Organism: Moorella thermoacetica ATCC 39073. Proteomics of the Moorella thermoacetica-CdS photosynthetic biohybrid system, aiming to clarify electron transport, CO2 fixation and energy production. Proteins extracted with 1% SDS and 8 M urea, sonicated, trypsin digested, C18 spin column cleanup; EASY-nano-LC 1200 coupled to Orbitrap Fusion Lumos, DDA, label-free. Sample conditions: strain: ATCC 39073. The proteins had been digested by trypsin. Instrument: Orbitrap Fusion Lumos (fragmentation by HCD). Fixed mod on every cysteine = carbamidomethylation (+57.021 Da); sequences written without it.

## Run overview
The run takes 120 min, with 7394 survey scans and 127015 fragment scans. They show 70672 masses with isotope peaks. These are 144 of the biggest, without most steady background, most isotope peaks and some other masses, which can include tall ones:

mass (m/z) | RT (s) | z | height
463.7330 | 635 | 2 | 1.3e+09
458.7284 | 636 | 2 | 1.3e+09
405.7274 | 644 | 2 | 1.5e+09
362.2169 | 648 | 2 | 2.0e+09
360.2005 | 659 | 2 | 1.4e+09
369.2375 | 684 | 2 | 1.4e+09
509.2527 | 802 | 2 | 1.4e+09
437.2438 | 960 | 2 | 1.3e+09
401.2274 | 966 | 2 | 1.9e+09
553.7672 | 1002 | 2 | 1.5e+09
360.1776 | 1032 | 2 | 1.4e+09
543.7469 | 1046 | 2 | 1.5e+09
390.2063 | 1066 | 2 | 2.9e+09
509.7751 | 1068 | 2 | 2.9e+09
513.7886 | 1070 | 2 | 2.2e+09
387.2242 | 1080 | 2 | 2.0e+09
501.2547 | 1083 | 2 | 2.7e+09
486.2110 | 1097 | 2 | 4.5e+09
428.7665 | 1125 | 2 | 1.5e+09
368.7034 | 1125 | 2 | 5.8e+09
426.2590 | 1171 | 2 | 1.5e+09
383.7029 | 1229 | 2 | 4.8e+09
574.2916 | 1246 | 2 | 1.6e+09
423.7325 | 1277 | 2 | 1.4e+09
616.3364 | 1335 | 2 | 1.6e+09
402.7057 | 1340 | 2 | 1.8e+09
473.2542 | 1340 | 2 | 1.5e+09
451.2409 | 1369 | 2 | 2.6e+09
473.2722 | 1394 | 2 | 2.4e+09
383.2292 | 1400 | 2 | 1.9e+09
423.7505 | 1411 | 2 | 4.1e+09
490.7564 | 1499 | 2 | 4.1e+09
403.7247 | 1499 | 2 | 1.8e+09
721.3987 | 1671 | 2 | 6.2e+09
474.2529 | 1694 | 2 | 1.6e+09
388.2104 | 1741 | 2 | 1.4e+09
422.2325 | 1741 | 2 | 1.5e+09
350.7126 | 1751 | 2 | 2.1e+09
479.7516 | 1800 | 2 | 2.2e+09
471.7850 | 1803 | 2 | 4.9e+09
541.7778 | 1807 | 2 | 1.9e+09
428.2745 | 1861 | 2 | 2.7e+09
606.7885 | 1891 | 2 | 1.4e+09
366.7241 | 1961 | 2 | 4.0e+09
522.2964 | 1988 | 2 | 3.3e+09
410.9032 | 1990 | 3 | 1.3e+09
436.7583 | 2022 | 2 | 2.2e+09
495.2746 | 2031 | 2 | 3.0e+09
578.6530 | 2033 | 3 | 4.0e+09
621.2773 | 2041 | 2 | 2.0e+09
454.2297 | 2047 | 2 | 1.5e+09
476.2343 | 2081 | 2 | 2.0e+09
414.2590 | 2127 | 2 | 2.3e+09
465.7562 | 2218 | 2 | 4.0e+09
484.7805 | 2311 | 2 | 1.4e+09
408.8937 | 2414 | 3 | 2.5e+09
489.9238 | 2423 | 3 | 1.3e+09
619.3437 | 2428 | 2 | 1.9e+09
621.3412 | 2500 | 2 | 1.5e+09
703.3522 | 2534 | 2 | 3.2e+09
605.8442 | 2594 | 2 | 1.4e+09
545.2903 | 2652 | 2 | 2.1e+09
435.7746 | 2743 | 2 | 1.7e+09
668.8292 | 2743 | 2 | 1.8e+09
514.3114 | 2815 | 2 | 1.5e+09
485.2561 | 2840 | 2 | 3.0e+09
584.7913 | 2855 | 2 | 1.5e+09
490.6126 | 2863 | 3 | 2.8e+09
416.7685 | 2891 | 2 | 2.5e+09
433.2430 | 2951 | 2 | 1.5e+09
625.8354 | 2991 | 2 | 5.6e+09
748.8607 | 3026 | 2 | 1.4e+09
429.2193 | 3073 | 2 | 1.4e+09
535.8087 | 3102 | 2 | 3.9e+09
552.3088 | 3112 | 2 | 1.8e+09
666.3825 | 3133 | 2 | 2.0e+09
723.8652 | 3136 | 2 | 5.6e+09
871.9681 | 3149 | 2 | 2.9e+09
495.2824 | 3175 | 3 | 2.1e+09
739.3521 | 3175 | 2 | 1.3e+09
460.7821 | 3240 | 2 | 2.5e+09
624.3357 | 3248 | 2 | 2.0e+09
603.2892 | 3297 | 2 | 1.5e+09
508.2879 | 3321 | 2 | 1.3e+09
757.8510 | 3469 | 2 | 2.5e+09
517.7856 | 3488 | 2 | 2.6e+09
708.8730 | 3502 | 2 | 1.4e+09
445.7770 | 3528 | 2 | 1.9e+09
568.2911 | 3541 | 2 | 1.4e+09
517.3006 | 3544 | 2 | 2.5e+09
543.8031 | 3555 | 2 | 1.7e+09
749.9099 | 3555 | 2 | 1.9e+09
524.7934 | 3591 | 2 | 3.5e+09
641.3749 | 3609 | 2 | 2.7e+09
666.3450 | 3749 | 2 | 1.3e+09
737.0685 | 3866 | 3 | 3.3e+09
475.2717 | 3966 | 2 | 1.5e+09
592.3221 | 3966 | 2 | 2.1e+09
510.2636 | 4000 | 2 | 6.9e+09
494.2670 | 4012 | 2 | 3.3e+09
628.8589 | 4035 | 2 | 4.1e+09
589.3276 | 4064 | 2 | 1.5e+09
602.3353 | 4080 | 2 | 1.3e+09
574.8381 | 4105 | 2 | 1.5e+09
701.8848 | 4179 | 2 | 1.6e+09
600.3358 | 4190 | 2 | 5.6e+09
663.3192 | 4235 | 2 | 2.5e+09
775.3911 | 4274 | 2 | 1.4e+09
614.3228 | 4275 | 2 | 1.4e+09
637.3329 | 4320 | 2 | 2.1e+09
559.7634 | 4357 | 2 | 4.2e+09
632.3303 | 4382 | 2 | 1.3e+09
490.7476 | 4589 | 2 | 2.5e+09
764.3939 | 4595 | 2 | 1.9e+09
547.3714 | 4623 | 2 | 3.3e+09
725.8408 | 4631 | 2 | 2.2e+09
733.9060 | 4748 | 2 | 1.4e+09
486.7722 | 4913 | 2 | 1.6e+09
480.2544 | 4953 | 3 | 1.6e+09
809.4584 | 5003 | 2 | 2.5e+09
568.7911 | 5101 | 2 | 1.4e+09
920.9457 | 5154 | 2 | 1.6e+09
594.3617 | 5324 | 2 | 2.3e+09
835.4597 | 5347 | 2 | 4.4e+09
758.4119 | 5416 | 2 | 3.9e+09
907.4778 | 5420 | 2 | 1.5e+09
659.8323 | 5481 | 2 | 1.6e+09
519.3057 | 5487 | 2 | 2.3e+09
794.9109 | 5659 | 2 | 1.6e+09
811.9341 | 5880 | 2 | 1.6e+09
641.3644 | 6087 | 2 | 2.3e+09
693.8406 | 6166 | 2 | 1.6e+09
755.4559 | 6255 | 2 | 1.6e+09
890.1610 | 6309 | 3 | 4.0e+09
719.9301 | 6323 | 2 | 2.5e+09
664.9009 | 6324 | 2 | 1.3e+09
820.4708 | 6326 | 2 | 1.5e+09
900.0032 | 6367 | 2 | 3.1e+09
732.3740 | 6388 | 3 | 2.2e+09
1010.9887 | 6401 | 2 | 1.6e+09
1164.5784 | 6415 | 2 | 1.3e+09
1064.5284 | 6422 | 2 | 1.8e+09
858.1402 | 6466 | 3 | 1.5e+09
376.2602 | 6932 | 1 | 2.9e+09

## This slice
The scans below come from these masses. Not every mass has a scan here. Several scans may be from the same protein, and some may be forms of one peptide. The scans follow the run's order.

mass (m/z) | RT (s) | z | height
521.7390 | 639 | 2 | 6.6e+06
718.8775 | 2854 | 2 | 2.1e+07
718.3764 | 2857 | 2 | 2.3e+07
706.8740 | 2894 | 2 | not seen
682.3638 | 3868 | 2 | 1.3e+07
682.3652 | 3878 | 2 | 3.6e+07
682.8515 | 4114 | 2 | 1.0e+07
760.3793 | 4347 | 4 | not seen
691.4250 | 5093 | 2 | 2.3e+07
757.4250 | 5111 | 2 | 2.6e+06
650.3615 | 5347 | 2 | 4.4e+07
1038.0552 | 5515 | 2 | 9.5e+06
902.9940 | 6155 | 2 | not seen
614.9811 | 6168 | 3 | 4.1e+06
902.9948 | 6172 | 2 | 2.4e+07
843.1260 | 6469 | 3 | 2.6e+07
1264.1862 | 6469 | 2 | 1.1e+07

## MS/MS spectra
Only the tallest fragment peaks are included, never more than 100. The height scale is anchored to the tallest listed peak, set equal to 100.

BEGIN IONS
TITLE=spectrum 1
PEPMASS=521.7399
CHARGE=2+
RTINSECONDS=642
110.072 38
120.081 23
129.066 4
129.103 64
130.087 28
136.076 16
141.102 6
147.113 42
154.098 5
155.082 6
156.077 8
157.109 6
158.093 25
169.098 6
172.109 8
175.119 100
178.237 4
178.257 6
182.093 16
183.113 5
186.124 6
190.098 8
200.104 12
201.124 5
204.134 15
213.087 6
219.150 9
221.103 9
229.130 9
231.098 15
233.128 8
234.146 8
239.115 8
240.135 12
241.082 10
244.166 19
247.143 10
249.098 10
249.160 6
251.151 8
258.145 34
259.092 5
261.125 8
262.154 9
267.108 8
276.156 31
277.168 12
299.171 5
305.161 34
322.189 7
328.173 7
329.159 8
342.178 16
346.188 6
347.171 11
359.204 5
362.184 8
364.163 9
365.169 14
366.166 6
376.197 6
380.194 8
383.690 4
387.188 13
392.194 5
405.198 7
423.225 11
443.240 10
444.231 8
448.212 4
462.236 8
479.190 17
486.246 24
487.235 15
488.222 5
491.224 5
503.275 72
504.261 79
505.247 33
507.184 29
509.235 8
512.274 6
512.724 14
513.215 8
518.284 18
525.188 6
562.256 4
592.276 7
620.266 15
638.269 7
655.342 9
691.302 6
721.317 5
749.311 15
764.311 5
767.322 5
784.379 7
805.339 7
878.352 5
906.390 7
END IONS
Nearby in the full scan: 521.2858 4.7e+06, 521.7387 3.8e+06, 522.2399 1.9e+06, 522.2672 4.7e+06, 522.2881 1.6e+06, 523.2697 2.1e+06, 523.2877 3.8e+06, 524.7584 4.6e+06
Top candidate: EEEHLEEK [99%]
Labelled peaks:
110.072: imm(H)
129.103: y1-H2O
130.087: y1-NH3
147.113: y1
231.098: a2
241.082: b2-H2O
258.145: y2-H2O
259.092: b2
276.156: y2
328.173: y5²⁺
362.184: int(EHL-H2O)
380.194: int(EHL)
383.690: y6-H2O²⁺
387.188: y3-H2O
405.198: y3
448.212: y7-H2O²⁺
507.184: b4-H2O
509.235: int(EEHL)
512.724: p-H2O²⁺
518.284: y4
525.188: b4
620.266: b5-H2O
638.269: b5
655.342: y5
749.311: b6-H2O
767.322: b6
784.379: y6
878.352: b7-H2O

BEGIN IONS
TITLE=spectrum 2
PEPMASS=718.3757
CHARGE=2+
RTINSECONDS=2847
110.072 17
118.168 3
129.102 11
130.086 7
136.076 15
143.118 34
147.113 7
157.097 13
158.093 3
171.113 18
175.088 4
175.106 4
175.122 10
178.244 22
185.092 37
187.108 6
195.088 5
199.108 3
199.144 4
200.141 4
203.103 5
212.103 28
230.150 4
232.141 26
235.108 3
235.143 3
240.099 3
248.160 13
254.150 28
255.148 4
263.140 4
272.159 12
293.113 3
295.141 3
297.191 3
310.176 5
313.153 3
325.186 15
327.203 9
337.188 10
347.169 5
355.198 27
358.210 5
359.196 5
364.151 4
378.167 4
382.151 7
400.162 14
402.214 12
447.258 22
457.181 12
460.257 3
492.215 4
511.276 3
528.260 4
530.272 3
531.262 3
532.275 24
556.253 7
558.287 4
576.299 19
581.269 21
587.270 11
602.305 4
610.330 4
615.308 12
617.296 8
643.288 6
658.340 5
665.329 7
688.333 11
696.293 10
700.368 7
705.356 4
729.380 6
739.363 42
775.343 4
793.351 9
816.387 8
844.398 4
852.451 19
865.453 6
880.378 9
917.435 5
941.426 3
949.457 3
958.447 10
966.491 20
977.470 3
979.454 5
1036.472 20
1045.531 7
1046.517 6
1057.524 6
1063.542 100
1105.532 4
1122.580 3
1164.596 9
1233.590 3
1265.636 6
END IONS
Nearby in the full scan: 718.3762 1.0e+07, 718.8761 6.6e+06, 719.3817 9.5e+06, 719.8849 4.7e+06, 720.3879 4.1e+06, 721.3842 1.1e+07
Top candidate: GLTTPNIYEAQTK [99%]
Labelled peaks:
129.102: y1-H2O
130.086: y1-NH3
136.076: imm(Y)
143.118: a2
147.113: y1
171.113: b2
175.106: int(TT-CO)
185.092: int(TT-H2O)
199.108: int(TP)
203.103: int(TT)
212.103: int(PN)
230.150: y2-H2O
248.160: y2
254.150: b3-H2O
272.159: b3
293.113: int(YE)
295.141: int(TPN-H2O)
313.153: int(TPN)
325.186: int(PNI)
355.198: b4-H2O
358.210: y3-H2O
359.196: y3-NH3
364.151: int(YEA)
447.258: y4
532.275: y9²⁺
558.287: y5-H2O
576.299: y5
617.296: int(PNIYE)
688.333: int(PNIYEA)
739.363: y6
852.451: y7
949.457: y8-NH3
966.491: y8
1045.531: y9-H2O
1046.517: y9-NH3
1063.542: y9
1164.596: y10
1265.636: y11

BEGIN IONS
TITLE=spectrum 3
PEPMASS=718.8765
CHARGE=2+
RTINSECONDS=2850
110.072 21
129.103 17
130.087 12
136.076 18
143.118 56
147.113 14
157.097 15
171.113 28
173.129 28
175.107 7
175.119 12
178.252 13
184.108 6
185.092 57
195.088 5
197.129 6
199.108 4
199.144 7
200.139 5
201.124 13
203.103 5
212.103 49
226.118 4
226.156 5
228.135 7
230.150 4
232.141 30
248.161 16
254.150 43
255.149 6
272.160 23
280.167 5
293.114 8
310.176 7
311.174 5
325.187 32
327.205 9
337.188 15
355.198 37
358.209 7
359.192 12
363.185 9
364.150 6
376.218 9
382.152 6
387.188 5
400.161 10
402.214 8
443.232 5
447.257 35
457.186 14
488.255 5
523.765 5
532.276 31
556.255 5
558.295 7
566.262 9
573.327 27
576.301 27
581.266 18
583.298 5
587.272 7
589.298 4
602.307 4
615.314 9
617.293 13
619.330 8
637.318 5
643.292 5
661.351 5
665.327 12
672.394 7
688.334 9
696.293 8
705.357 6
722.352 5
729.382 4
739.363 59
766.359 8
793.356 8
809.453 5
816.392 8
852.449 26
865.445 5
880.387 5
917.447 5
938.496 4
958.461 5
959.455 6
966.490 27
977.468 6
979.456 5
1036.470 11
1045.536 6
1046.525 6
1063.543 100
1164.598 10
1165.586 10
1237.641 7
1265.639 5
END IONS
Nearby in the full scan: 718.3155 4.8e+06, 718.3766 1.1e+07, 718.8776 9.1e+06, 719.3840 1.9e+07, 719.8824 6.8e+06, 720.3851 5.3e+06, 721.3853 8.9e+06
Top candidate: GLTTPNIYEAQTK picked at isotope +1 [99%]
Labelled peaks:
129.103: y1-H2O
130.087: y1-NH3
136.076: imm(Y)
143.118: a2
147.113: y1
171.113: b2
175.107: int(TT-CO)
184.108: int(PN-CO)
185.092: int(TT-H2O)
199.108: int(TP)
200.139: int(NI-CO)
203.103: int(TT)
212.103: int(PN)
228.135: int(NI)
230.150: y2-H2O
248.161: y2
254.150: b3-H2O
272.160: b3
293.114: int(YE)
325.187: int(PNI)
355.198: b4-H2O
358.209: y3-H2O
359.192: y3-NH3
364.150: int(YEA)
376.218: y3
447.257: y4
523.765: y9-NH3²⁺
532.276: y9²⁺
558.295: y5-H2O
576.301: y5
617.293: int(PNIYE)
688.334: int(PNIYEA)
739.363: y6
852.449: y7
966.490: y8
1045.536: y9-H2O
1046.525: y9-NH3
1063.543: y9
1164.598: y10
1265.639: y11

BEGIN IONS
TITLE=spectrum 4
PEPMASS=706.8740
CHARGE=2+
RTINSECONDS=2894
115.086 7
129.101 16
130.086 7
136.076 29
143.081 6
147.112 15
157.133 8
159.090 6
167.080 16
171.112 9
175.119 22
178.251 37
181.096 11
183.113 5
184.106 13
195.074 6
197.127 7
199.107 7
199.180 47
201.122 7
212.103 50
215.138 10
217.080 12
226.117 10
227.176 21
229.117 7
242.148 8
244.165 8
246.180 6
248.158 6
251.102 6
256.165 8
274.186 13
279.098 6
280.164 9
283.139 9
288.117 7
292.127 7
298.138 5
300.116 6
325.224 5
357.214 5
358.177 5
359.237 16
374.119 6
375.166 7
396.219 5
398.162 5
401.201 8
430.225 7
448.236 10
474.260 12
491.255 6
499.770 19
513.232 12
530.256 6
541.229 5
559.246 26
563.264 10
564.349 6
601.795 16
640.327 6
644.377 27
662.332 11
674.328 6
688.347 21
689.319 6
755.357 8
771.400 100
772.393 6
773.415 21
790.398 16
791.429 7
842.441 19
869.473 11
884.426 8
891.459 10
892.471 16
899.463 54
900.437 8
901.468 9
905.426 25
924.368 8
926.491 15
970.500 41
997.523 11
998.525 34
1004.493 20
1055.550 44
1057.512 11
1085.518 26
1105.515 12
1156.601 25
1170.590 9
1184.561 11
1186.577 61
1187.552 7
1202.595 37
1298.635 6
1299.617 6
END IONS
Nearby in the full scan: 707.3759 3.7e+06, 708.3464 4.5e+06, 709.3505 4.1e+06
Top candidate: IITDAGAPAEDLAR [99%]
Labelled peaks:
175.119: y1
199.180: a2
226.117: int(GAP)
227.176: b2
298.138: int(PAE)
359.237: y3
401.201: int(ITDA)
474.260: y4
771.400: y7
842.441: y8
899.463: y9
970.500: y10
1085.518: y11
1186.577: y12

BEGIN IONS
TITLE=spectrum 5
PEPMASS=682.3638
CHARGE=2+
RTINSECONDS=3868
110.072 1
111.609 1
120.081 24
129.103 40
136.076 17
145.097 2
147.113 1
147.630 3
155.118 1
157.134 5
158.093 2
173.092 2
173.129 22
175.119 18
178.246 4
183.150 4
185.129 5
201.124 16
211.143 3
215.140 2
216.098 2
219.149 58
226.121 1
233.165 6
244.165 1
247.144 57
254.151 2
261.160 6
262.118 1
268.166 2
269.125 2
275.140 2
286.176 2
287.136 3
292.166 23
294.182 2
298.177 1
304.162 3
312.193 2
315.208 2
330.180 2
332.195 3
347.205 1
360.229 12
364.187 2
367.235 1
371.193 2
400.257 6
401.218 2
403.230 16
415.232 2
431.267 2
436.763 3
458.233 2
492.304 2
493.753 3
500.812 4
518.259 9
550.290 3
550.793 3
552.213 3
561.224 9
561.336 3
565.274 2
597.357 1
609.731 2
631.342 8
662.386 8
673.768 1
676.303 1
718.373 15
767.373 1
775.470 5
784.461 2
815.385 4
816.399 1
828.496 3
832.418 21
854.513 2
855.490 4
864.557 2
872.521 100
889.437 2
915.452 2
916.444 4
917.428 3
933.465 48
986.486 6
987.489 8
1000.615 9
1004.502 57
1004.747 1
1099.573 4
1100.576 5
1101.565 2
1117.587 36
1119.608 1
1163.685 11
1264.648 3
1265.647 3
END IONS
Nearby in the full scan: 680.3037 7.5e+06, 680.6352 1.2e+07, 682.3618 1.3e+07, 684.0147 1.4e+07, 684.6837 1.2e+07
Top candidate: VFLATNSLDVER [99%]
Labelled peaks:
120.081: imm(F)
145.097: int(AT-CO)
157.134: int(LA-CO)
158.093: y1-NH3
173.092: int(AT)
173.129: int(SL-CO)
175.119: y1
185.129: int(LA)
201.124: int(SL)
216.098: int(TN)
219.149: a2
233.165: int(FL-CO)
247.144: b2
261.160: int(FL)
268.166: int(LAT-H2O)
286.176: int(LAT)
287.136: y2-NH3
304.162: y2
332.195: int(FLA)
360.229: b3
403.230: y3
431.267: b4
458.233: y8-H2O²⁺
493.753: y9-H2O²⁺
518.259: y4
550.290: y10-H2O²⁺
550.793: y10-H2O²⁺ 13C
631.342: y5
718.373: y6
815.385: y7-NH3
832.418: y7
915.452: y8-H2O
916.444: y8-NH3
933.465: y8
986.486: y9-H2O
1004.502: y9
1099.573: y10-H2O
1100.576: y10-H2O 13C
1117.587: y10
1264.648: y11
1265.647: y11 13C

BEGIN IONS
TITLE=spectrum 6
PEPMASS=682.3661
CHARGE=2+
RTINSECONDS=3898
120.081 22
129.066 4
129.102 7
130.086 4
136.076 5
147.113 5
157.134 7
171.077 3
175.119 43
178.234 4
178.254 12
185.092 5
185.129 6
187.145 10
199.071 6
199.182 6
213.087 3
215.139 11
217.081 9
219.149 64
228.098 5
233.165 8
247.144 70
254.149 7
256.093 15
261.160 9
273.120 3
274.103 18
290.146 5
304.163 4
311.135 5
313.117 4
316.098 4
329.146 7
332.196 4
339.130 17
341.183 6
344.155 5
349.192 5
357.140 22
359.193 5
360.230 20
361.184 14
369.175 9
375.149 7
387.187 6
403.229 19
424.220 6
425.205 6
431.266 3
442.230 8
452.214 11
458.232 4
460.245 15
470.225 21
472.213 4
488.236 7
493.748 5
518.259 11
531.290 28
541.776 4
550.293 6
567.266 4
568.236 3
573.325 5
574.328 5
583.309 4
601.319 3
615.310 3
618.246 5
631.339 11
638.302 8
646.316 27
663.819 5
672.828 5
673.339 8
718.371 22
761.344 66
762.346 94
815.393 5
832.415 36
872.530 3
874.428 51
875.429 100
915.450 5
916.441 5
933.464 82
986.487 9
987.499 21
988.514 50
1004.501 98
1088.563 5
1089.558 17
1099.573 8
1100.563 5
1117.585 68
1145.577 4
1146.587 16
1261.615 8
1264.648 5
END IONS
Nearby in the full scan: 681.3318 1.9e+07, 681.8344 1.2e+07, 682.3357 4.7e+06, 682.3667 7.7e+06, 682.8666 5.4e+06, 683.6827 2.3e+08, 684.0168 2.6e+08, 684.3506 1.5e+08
The same precursor as scan 5. Recurring here: scan 5's y4, y5, y6, y7, y8, y9, y10 and y11.
Top candidate: VFLATNSLDVER [99%]
Labelled peaks:
120.081: imm(F)
157.134: int(LA-CO)
175.119: y1
185.129: int(LA)
219.149: a2
233.165: int(FL-CO)
247.144: b2
261.160: int(FL)
304.163: y2
332.196: int(FLA)
360.230: b3
403.229: y3
431.266: b4
458.232: y8-H2O²⁺
493.748: y9-H2O²⁺
518.259: y4
550.293: y10-H2O²⁺
631.339: y5
718.371: y6
815.393: y7-NH3
832.415: y7
915.450: y8-H2O
916.441: y8-NH3
933.464: y8
986.487: y9-H2O
1004.501: y9
1099.573: y10-H2O
1100.563: y10-NH3
1117.585: y10
1264.648: y11

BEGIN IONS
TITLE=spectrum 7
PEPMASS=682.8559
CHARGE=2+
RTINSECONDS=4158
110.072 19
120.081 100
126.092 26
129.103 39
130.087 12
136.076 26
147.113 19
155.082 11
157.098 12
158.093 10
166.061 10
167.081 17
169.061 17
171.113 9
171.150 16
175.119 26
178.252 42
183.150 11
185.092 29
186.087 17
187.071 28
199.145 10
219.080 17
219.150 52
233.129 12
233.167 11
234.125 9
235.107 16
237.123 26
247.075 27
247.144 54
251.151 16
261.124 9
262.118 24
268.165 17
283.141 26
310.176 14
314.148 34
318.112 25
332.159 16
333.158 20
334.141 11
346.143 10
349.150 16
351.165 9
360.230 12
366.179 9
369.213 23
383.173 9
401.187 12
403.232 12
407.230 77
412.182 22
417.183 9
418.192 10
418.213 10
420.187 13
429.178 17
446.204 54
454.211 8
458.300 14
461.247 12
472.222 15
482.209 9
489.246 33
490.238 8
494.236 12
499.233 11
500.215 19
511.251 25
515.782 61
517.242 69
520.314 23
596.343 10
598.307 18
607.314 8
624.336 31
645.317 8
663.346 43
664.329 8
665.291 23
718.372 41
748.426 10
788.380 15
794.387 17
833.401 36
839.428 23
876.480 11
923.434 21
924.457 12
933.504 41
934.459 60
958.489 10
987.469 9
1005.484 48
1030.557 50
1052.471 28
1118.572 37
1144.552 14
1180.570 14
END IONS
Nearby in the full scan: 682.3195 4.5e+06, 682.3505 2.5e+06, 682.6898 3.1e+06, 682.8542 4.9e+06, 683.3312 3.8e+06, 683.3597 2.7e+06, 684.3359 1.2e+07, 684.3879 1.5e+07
Compared with scan 6, this peptide measures about 0.98 Da heavier. Recurring here: that scan's b2, b3, y1, y3 and y6. Moved by the same mass: scan 6's y7 to 833.401, y8 to 934.459, y9 to 1005.484, y10 to 1118.572.
Top candidate: VFLATN(deam)SLDVER [98%]
Labelled peaks:
120.081: imm(F)
158.093: y1-NH3
175.119: y1
219.150: a2
247.144: b2
360.230: b3
403.232: y3
494.236: y9-H2O²⁺
718.372: y6
833.401: y7
934.459: y8
987.469: y9-H2O
1005.484: y9
1118.572: y10

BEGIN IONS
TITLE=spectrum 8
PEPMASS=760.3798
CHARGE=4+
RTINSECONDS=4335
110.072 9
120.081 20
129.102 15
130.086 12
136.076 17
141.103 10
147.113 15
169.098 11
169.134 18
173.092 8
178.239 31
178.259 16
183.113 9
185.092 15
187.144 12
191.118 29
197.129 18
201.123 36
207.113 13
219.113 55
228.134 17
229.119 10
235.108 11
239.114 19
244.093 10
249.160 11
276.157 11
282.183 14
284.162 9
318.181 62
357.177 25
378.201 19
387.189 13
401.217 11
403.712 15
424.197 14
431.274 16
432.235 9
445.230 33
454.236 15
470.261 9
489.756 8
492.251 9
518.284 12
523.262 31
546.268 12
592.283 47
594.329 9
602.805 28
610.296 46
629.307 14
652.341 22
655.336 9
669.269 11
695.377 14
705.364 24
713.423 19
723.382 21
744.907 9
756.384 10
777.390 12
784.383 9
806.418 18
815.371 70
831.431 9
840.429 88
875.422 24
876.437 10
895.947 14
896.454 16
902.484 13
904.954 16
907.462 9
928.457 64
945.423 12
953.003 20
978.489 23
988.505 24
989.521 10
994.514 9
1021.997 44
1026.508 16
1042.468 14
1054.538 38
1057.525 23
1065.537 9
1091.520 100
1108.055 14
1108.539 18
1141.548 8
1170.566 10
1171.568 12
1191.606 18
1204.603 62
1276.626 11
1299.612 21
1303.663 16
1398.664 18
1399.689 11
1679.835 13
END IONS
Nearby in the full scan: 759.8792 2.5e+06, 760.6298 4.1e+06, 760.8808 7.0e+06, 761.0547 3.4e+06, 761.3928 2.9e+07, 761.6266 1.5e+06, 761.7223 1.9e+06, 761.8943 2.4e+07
Against scan 1, the neutral mass is about 1996.02 Da heavier. The peaks in common include that scan's y1, y2, y4, y5 and y6.
Top candidate: THGGAVSITTASFEPALVEKEEEHLEEK [99%]
Labelled peaks:
110.072: imm(H)
120.081: imm(F)
129.102: y1-H2O
130.086: y1-NH3
147.113: y1
228.134: int(GAV)
239.114: b2
276.157: y2
282.183: int(PAL)
387.189: y3-H2O
403.712: b9-H2O²⁺
424.197: b5
454.236: b10-H2O²⁺
489.756: b11-H2O²⁺
518.284: y4
523.262: b6
592.283: b7-H2O
610.296: b7
655.336: y5
705.364: b8-H2O
723.382: b8
756.384: y12²⁺
784.383: y6
806.418: b9-H2O
831.431: y14-H2O²⁺
840.429: y14²⁺
895.947: y15-H2O²⁺
896.454: y15-NH3²⁺
904.954: y15²⁺
907.462: b10-H2O
978.489: y16²⁺
1021.997: y17²⁺
1042.468: y8
1054.538: b21-H2O²⁺
1057.525: y18²⁺
1065.537: b12-H2O
1108.055: y19²⁺
1170.566: y9
1171.568: y9 13C
1299.612: y10
1398.664: y11
1679.835: y14

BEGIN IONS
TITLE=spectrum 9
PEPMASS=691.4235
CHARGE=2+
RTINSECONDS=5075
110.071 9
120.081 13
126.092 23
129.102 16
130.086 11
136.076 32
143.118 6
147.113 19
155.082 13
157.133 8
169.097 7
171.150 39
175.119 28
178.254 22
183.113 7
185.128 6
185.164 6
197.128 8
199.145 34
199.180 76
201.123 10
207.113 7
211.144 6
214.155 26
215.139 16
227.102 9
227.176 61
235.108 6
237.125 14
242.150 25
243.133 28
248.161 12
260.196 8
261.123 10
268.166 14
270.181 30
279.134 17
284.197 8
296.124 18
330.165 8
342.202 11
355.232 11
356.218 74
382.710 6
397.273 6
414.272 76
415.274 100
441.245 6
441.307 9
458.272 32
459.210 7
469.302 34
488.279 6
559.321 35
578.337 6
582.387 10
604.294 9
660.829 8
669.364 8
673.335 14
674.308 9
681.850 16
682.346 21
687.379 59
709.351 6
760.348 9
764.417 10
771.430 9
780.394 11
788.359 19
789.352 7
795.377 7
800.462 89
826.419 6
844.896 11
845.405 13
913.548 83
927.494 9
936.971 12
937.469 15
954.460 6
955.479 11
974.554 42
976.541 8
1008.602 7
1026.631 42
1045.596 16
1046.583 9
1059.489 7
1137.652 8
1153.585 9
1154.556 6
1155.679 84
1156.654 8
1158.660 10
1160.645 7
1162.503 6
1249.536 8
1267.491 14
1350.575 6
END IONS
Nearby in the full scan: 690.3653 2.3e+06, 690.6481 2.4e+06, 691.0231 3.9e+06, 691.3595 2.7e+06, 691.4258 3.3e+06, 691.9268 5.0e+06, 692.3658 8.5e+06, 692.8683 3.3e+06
Top candidate: IIEILLQTPSVR [99%]
Labelled peaks:
175.119: y1
199.180: a2
227.176: b2
355.232: int(LLQ)
356.218: b3
441.245: y4-NH3
441.307: a4
458.272: y4
469.302: b4
559.321: y5
578.337: y10²⁺
582.387: b5
669.364: y6-H2O
687.379: y6
800.462: y7
913.548: y8
1026.631: y9
1155.679: y10

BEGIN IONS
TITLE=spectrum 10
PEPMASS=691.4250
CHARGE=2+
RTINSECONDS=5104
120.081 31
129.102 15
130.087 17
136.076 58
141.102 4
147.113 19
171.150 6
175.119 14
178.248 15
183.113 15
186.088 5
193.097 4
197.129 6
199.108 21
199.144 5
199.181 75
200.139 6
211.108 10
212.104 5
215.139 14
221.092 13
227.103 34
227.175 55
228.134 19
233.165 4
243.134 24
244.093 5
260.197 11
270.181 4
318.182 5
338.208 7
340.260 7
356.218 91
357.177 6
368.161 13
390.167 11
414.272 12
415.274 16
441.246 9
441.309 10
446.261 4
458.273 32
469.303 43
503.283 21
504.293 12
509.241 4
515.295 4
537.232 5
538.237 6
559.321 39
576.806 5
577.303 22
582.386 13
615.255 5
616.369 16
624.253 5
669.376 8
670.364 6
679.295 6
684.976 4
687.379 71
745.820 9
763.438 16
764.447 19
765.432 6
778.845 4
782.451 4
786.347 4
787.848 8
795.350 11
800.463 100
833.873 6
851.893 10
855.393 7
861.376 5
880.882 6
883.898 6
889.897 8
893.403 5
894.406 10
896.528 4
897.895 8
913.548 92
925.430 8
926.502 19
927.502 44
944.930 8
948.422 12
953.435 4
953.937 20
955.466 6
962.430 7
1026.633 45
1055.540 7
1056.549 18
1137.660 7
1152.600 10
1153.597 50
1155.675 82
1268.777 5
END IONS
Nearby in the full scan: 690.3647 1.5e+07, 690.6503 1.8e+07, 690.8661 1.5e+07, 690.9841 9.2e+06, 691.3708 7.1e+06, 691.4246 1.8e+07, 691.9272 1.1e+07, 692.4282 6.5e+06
The same precursor as scan 9 and at about the same time. The peaks in common include scan 9's y1, y4, y5, y6, y7, y8, y9 and y10.
Top candidate: IIEILLQTPSVR [99%]
Labelled peaks:
175.119: y1
199.108: int(TP)
199.181: a2
215.139: int(IE-CO)
227.175: b2
243.134: int(IE)
338.208: b3-H2O
340.260: int(ILL)
356.218: b3
441.246: y4-NH3
441.309: a4
458.273: y4
469.303: b4
559.321: y5
582.386: b5
687.379: y6
782.451: y7-H2O
800.463: y7
896.528: y8-NH3
913.548: y8
1026.633: y9
1137.660: y10-H2O
1155.675: y10
Likely interfering peptide: INPEYFLGGEIK, charge 2, m/z 690.36; its peaks: y1 147.113, b2 228.134, y2 260.197, y4 446.261, y5 503.283, y6 616.369, y7 763.438, y8 926.502, y9 1055.540, y10 1152.600

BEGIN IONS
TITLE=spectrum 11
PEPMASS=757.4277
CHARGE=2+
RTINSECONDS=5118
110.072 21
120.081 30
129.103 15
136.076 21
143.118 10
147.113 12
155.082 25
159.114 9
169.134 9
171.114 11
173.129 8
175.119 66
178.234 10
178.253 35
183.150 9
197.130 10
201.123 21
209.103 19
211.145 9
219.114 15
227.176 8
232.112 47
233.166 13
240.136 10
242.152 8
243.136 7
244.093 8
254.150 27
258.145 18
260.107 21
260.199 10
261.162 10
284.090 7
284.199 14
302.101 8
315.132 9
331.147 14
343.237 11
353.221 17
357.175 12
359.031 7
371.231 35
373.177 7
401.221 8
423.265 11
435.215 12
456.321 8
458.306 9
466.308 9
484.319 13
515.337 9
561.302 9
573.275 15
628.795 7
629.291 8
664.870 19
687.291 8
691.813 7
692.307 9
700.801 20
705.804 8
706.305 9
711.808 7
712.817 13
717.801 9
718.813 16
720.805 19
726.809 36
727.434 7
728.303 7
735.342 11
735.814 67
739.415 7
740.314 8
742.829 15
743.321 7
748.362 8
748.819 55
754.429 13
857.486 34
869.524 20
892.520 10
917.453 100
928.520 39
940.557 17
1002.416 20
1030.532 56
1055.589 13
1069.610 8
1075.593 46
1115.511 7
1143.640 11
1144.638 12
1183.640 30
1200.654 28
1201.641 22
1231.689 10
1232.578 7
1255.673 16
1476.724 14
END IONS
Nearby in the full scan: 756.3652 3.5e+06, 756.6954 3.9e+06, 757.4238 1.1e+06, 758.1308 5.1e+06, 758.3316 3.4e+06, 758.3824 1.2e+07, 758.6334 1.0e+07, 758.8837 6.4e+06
Top candidate: ISLGLICPVTAVDR [99%]
Labelled peaks:
173.129: a2
175.119: y1
201.123: b2
240.136: int(SLG-H2O)
258.145: int(SLG)
284.199: int(LGL)
343.237: a4
353.221: b4-H2O
371.231: b4
456.321: a5
466.308: b5-H2O
484.319: b5
561.302: y5
739.415: b7-H2O
917.453: y8
1030.532: y9
1143.640: y10
1144.638: y10 13C
1200.654: y11
Likely interfering peptide: CVAEYGADLIYLK, charge 2, m/z 757.88; its peaks: y1 147.113, b2 260.107, y2 260.199, b3 331.147, y3 423.265, y8 892.520, y9 1055.589

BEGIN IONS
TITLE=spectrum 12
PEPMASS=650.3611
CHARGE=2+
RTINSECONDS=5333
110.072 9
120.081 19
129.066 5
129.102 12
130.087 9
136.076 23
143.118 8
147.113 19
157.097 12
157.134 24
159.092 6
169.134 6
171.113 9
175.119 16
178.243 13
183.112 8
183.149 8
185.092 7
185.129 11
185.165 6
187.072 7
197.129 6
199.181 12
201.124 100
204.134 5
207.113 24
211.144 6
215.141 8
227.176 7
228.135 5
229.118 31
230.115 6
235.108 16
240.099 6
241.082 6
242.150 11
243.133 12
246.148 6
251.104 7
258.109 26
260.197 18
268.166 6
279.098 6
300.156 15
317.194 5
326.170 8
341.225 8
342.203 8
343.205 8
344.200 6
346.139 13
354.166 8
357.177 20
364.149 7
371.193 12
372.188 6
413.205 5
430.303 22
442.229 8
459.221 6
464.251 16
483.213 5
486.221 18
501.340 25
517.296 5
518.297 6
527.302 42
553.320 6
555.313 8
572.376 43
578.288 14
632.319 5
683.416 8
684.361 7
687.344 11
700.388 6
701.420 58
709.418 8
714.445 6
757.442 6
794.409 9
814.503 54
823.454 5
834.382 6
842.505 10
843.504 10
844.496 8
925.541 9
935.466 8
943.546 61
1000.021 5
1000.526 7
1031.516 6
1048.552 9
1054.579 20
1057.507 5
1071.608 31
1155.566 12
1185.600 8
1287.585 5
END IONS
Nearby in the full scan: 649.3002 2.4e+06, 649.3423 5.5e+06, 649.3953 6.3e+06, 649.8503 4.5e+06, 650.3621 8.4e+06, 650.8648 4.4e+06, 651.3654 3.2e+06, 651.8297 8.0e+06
Top candidate: DLQELEAAGLLK [99%]
Labelled peaks:
129.066: int(AG)
129.102: y1-H2O
130.087: y1-NH3
143.118: int(GL-CO)
147.113: y1
171.113: int(GL)
199.181: int(LL-CO)
201.124: a2
215.141: int(EL-CO)
227.176: int(LL)
229.118: b2
230.115: int(QE-CO)
240.099: int(QE-H2O)
242.150: int(LQ)
243.133: int(EL)
258.109: int(QE)
260.197: y2
357.177: b3
371.193: int(LQE)
430.303: y4
486.221: b4
501.340: y5
527.302: y10-H2O²⁺
572.376: y6
701.420: y7
814.503: y8
925.541: y9-H2O
943.546: y9
1054.579: y10-NH3
1071.608: y10

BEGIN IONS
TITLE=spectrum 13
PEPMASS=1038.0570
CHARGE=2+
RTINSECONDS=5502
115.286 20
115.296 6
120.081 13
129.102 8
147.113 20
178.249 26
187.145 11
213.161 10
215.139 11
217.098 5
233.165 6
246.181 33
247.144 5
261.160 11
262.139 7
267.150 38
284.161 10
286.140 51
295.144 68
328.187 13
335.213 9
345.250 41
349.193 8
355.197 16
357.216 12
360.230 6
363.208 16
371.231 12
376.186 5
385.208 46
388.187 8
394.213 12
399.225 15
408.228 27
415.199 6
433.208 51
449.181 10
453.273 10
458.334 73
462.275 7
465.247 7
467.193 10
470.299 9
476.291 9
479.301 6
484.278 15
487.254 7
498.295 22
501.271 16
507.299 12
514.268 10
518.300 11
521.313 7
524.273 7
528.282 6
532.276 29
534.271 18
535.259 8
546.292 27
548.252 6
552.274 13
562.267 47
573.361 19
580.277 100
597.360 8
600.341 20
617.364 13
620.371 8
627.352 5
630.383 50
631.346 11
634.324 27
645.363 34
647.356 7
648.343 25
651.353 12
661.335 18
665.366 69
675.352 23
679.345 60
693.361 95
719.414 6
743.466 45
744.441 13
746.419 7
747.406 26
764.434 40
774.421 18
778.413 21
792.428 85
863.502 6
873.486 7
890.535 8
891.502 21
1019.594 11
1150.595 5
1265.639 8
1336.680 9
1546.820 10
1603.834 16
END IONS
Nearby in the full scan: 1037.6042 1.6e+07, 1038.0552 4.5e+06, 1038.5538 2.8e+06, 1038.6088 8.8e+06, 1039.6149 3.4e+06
Top candidate: TLSAVGPIADNTLQGLYVDK [90%]
Labelled peaks:
129.102: y1-H2O
147.113: y1
187.145: a2
215.139: b2
262.139: y2
284.161: b3-H2O
355.197: b4-H2O
524.273: y4
1265.639: y11
1336.680: y12
1546.820: y14
1603.834: y15

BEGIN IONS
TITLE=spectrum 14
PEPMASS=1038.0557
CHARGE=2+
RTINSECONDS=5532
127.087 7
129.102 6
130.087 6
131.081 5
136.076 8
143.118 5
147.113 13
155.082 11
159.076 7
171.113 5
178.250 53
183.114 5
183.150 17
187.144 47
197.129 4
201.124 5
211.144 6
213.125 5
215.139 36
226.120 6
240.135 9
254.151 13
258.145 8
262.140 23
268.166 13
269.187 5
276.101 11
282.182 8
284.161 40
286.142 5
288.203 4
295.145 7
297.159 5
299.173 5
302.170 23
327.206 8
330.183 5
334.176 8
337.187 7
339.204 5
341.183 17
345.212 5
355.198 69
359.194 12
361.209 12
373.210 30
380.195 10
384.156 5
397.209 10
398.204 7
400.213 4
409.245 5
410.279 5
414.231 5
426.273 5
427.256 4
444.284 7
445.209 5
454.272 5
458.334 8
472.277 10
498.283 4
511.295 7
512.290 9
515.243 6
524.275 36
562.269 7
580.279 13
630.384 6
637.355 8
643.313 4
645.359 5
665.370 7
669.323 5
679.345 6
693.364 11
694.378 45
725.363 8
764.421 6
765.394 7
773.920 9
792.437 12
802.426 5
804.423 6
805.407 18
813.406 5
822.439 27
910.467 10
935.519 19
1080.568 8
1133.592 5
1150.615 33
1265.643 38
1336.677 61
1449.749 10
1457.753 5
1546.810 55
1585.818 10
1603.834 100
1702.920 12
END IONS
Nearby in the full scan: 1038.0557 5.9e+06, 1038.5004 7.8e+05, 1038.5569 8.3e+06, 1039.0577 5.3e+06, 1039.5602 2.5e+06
Same precursor as scan 13 and at about the same time. Shared peaks include scan 13's b2, y1, y2, y4, y11, y12, y14 and y15.
Top candidate: TLSAVGPIADNTLQGLYVDK [99%]
Labelled peaks:
127.087: int(GP-CO)
129.102: y1-H2O
130.087: y1-NH3
131.081: int(SA-CO)
136.076: imm(Y)
143.118: int(AV-CO)
147.113: y1
155.082: int(GP)
159.076: int(SA)
171.113: int(AV)
183.114: int(LS-H2O)
183.150: int(PI-CO)
187.144: a2
197.129: b2-H2O
201.124: int(LS)
211.144: int(PI)
215.139: b2
240.135: int(SAV-H2O)
254.151: int(VGP)
258.145: int(SAV)
262.140: y2
268.166: int(GPI)
282.182: int(PIA)
284.161: b3-H2O
299.173: int(LQG)
302.170: b3
334.176: int(GLY)
339.204: int(GPIA)
345.212: a4
355.198: b4-H2O
361.209: y3
373.210: b4
397.209: int(PIAD)
444.284: a5
454.272: b5-H2O
472.277: b5
511.295: b6-H2O
524.275: y4
637.355: y5
694.378: y6
765.394: y14-NH3²⁺
773.920: y14²⁺
802.426: y15²⁺
804.423: y7-H2O
805.407: y7-NH3
822.439: y7
935.519: y8
1133.592: y10-NH3
1150.615: y10
1265.643: y11
1336.677: y12
1449.749: y13
1546.810: y14
1585.818: y15-H2O
1603.834: y15
1702.920: y16

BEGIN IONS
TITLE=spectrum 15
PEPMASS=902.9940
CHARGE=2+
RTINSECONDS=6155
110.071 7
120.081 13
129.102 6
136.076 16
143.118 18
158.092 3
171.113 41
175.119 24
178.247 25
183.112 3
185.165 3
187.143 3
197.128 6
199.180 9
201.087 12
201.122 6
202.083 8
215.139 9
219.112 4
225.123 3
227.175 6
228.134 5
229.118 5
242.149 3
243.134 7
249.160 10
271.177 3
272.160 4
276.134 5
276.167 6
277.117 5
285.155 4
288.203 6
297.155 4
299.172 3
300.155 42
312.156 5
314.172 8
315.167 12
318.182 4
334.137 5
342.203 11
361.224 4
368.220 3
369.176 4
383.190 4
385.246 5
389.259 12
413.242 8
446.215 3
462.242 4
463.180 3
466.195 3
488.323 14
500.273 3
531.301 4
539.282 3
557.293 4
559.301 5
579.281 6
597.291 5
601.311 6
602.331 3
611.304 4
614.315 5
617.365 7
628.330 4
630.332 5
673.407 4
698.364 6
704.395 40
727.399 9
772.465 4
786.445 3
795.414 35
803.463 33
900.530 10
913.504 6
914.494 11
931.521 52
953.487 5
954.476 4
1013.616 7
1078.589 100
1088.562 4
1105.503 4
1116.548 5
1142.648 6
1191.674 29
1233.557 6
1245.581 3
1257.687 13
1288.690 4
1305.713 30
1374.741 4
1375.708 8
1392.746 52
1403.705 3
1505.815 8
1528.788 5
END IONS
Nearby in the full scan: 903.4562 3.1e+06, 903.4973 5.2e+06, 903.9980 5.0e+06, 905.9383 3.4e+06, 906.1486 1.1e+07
Top candidate: VAELSNLFQVSEVTIR [99%]
Labelled peaks:
120.081: imm(F)
143.118: a2
158.092: y1-NH3
171.113: b2
175.119: y1
183.112: int(LS-H2O)
187.143: int(TI-CO)
197.128: int(TI-H2O)
201.087: int(AE)
201.122: int(LS)
202.083: int(SN)
215.139: int(TI)
225.123: int(EL-H2O)
228.134: int(NL)
229.118: int(EV)
243.134: int(EL)
271.177: y2-NH3
272.160: a3
276.134: int(FQ)
288.203: y2
297.155: int(LSN-H2O)
300.155: b3
314.172: int(AEL)
315.167: int(LSN)
385.246: a4
413.242: b4
488.323: y4
500.273: b5
597.291: b6-NH3
614.315: b6
617.365: y5
704.395: y6
727.399: b7
803.463: y7
913.504: y8-H2O
914.494: y8-NH3
931.521: y8
1078.589: y9
1191.674: y10
1288.690: y11-NH3
1305.713: y11
1374.741: y12-H2O
1392.746: y12

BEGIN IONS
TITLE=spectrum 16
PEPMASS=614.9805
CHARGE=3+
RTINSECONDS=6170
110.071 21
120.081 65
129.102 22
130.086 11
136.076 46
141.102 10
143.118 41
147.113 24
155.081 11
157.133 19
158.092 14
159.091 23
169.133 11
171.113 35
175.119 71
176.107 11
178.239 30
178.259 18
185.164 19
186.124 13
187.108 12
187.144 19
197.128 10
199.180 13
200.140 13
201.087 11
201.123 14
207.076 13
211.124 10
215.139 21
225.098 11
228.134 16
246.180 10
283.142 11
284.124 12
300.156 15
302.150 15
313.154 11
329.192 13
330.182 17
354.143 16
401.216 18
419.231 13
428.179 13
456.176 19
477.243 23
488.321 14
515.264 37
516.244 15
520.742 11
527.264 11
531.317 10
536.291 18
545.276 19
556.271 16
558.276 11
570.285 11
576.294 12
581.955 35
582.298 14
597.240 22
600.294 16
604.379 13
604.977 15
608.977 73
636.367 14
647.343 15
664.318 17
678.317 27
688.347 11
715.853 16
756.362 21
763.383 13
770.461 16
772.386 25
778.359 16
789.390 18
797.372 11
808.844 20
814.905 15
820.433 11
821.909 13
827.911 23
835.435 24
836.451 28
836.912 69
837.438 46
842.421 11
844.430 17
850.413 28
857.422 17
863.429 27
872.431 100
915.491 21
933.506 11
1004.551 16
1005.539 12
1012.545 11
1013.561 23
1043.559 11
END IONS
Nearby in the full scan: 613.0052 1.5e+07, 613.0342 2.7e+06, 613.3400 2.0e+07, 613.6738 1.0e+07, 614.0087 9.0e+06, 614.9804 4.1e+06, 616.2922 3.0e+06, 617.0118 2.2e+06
Top candidate: no confident match

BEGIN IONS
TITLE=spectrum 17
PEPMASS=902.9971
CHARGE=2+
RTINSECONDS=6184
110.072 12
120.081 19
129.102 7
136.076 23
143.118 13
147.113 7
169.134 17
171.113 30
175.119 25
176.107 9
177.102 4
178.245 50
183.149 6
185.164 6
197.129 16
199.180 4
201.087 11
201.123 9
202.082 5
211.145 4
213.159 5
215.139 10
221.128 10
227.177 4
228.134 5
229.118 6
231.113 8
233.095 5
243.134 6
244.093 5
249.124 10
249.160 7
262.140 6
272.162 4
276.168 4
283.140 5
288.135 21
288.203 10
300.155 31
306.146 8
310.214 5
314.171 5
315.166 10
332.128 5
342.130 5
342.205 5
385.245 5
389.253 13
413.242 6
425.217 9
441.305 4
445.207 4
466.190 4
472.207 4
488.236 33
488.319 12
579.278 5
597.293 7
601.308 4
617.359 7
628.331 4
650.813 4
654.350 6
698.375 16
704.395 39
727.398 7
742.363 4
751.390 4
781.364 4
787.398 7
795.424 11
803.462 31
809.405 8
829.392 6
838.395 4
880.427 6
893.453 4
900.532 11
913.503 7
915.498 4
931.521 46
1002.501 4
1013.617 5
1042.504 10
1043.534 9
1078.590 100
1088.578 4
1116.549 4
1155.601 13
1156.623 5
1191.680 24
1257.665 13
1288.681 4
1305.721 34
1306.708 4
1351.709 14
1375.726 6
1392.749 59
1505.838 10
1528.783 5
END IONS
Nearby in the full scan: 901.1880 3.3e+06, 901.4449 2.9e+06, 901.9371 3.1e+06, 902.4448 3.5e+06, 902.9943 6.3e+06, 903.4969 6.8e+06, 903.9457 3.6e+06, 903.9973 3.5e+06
Same precursor as scan 15 and at about the same time. The peaks in common include that scan's y5, y6, y7, y8, y9, y10, y11 and y12.
Top candidate: VAELSNLFQVSEVTIR [99%]
Labelled peaks:
120.081: imm(F)
143.118: a2
171.113: b2
175.119: y1
197.129: int(TI-H2O)
201.087: int(AE)
201.123: int(LS)
202.082: int(SN)
215.139: int(TI)
228.134: int(NL)
229.118: int(EV)
243.134: int(EL)
272.162: a3
288.203: y2
300.155: b3
314.171: int(AEL)
315.166: int(LSN)
385.245: a4
389.253: y3
413.242: b4
488.319: y4
597.293: b6-NH3
617.359: y5
704.395: y6
727.398: b7
803.462: y7
913.503: y8-H2O
931.521: y8
1078.590: y9
1191.680: y10
1288.681: y11-NH3
1305.721: y11
1375.726: y12-NH3
1392.749: y12
1505.838: y13

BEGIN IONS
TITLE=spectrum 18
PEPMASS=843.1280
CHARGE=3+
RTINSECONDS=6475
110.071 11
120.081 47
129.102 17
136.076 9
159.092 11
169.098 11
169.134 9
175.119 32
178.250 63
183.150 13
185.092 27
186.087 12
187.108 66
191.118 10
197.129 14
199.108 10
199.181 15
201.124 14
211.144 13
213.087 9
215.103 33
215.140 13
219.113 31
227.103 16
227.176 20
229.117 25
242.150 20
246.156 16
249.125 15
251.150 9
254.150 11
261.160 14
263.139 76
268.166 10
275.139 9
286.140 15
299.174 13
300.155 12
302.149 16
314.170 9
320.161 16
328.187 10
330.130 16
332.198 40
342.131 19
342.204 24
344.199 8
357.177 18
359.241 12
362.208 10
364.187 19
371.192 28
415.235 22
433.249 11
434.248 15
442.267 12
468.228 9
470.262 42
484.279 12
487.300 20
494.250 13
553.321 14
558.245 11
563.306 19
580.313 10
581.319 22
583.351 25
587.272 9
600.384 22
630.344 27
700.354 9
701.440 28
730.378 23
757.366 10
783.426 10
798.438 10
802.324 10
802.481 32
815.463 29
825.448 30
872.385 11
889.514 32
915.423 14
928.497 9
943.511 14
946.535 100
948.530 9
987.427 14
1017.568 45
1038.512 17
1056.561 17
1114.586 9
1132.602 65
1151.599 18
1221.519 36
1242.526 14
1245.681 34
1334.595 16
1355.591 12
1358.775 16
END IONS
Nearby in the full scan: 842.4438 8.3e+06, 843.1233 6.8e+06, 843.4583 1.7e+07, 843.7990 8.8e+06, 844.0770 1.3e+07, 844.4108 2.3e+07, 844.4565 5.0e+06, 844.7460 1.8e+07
Top candidate: AAVDLIAEGDTILLDAGSTTLQLAR [99%]
Labelled peaks:
175.119: y1
242.150: b3
246.156: y2
286.140: int(AVD)
300.155: int(LDA)
314.170: int(IAE)
328.187: int(VDL)
342.204: int(DLI)
357.177: b4
359.241: y3
371.192: int(IAEG)
442.267: a5
470.262: b5
487.300: y4
583.351: b6
600.384: y5
701.440: y6
783.426: b8
802.481: y7
889.514: y8
928.497: y18-H2O²⁺
946.535: y9
1017.568: y10
1038.512: b11-H2O
1114.586: y11-H2O
1132.602: y11
1151.599: b12-H2O
1245.681: y12
1358.775: y13

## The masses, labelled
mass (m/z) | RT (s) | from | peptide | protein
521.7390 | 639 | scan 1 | EEEHLEEK | Transcriptional regulator, DeoR family (Q2RMI8)
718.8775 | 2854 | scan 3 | GLTTPNIYEAQTK picked at isotope +1 | Transcriptional regulator, DeoR family (Q2RMI8)
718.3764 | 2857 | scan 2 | GLTTPNIYEAQTK | Transcriptional regulator, DeoR family (Q2RMI8)
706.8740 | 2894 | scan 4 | IITDAGAPAEDLAR | Transcriptional regulator, DeoR family (Q2RMI8)
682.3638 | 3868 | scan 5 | VFLATNSLDVER | Transcriptional regulator, DeoR family (Q2RMI8)
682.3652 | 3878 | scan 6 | VFLATNSLDVER | Transcriptional regulator, DeoR family (Q2RMI8)
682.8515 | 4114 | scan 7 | VFLATN(deam)SLDVER | Transcriptional regulator, DeoR family (Q2RMI8)
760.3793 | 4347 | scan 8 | THGGAVSITTASFEPALVEKEEEHLEEK | Transcriptional regulator, DeoR family (Q2RMI8)
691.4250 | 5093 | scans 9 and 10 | IIEILLQTPSVR | Transcriptional regulator, DeoR family (Q2RMI8)
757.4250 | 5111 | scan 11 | ISLGLICPVTAVDR | Transcriptional regulator, DeoR family (Q2RMI8)
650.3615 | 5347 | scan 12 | DLQELEAAGLLK | Transcriptional regulator, DeoR family (Q2RMI8)
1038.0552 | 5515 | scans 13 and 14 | TLSAVGPIADNTLQGLYVDK | Transcriptional regulator, DeoR family (Q2RMI8)
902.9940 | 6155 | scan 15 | VAELSNLFQVSEVTIR | Transcriptional regulator, DeoR family (Q2RMI8)
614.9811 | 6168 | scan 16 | unlabelled | -
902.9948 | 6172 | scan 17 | VAELSNLFQVSEVTIR | Transcriptional regulator, DeoR family (Q2RMI8)
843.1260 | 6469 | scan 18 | AAVDLIAEGDTILLDAGSTTLQLAR | Transcriptional regulator, DeoR family (Q2RMI8)
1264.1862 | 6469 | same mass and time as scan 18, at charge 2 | AAVDLIAEGDTILLDAGSTTLQLAR | Transcriptional regulator, DeoR family (Q2RMI8)

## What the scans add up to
- Scans 1, 2, 3, 4, 5, 6, 7, 8, 9, 10, 11, 12, 13, 14, 15, 17 and 18: 11 peptides of Transcriptional regulator, DeoR family (Moth_0011, Q2RMI8). These scans cover residues 10-37, 39-50, 52-79, 85-109, 151-195 and 217-244 of its 258 residues.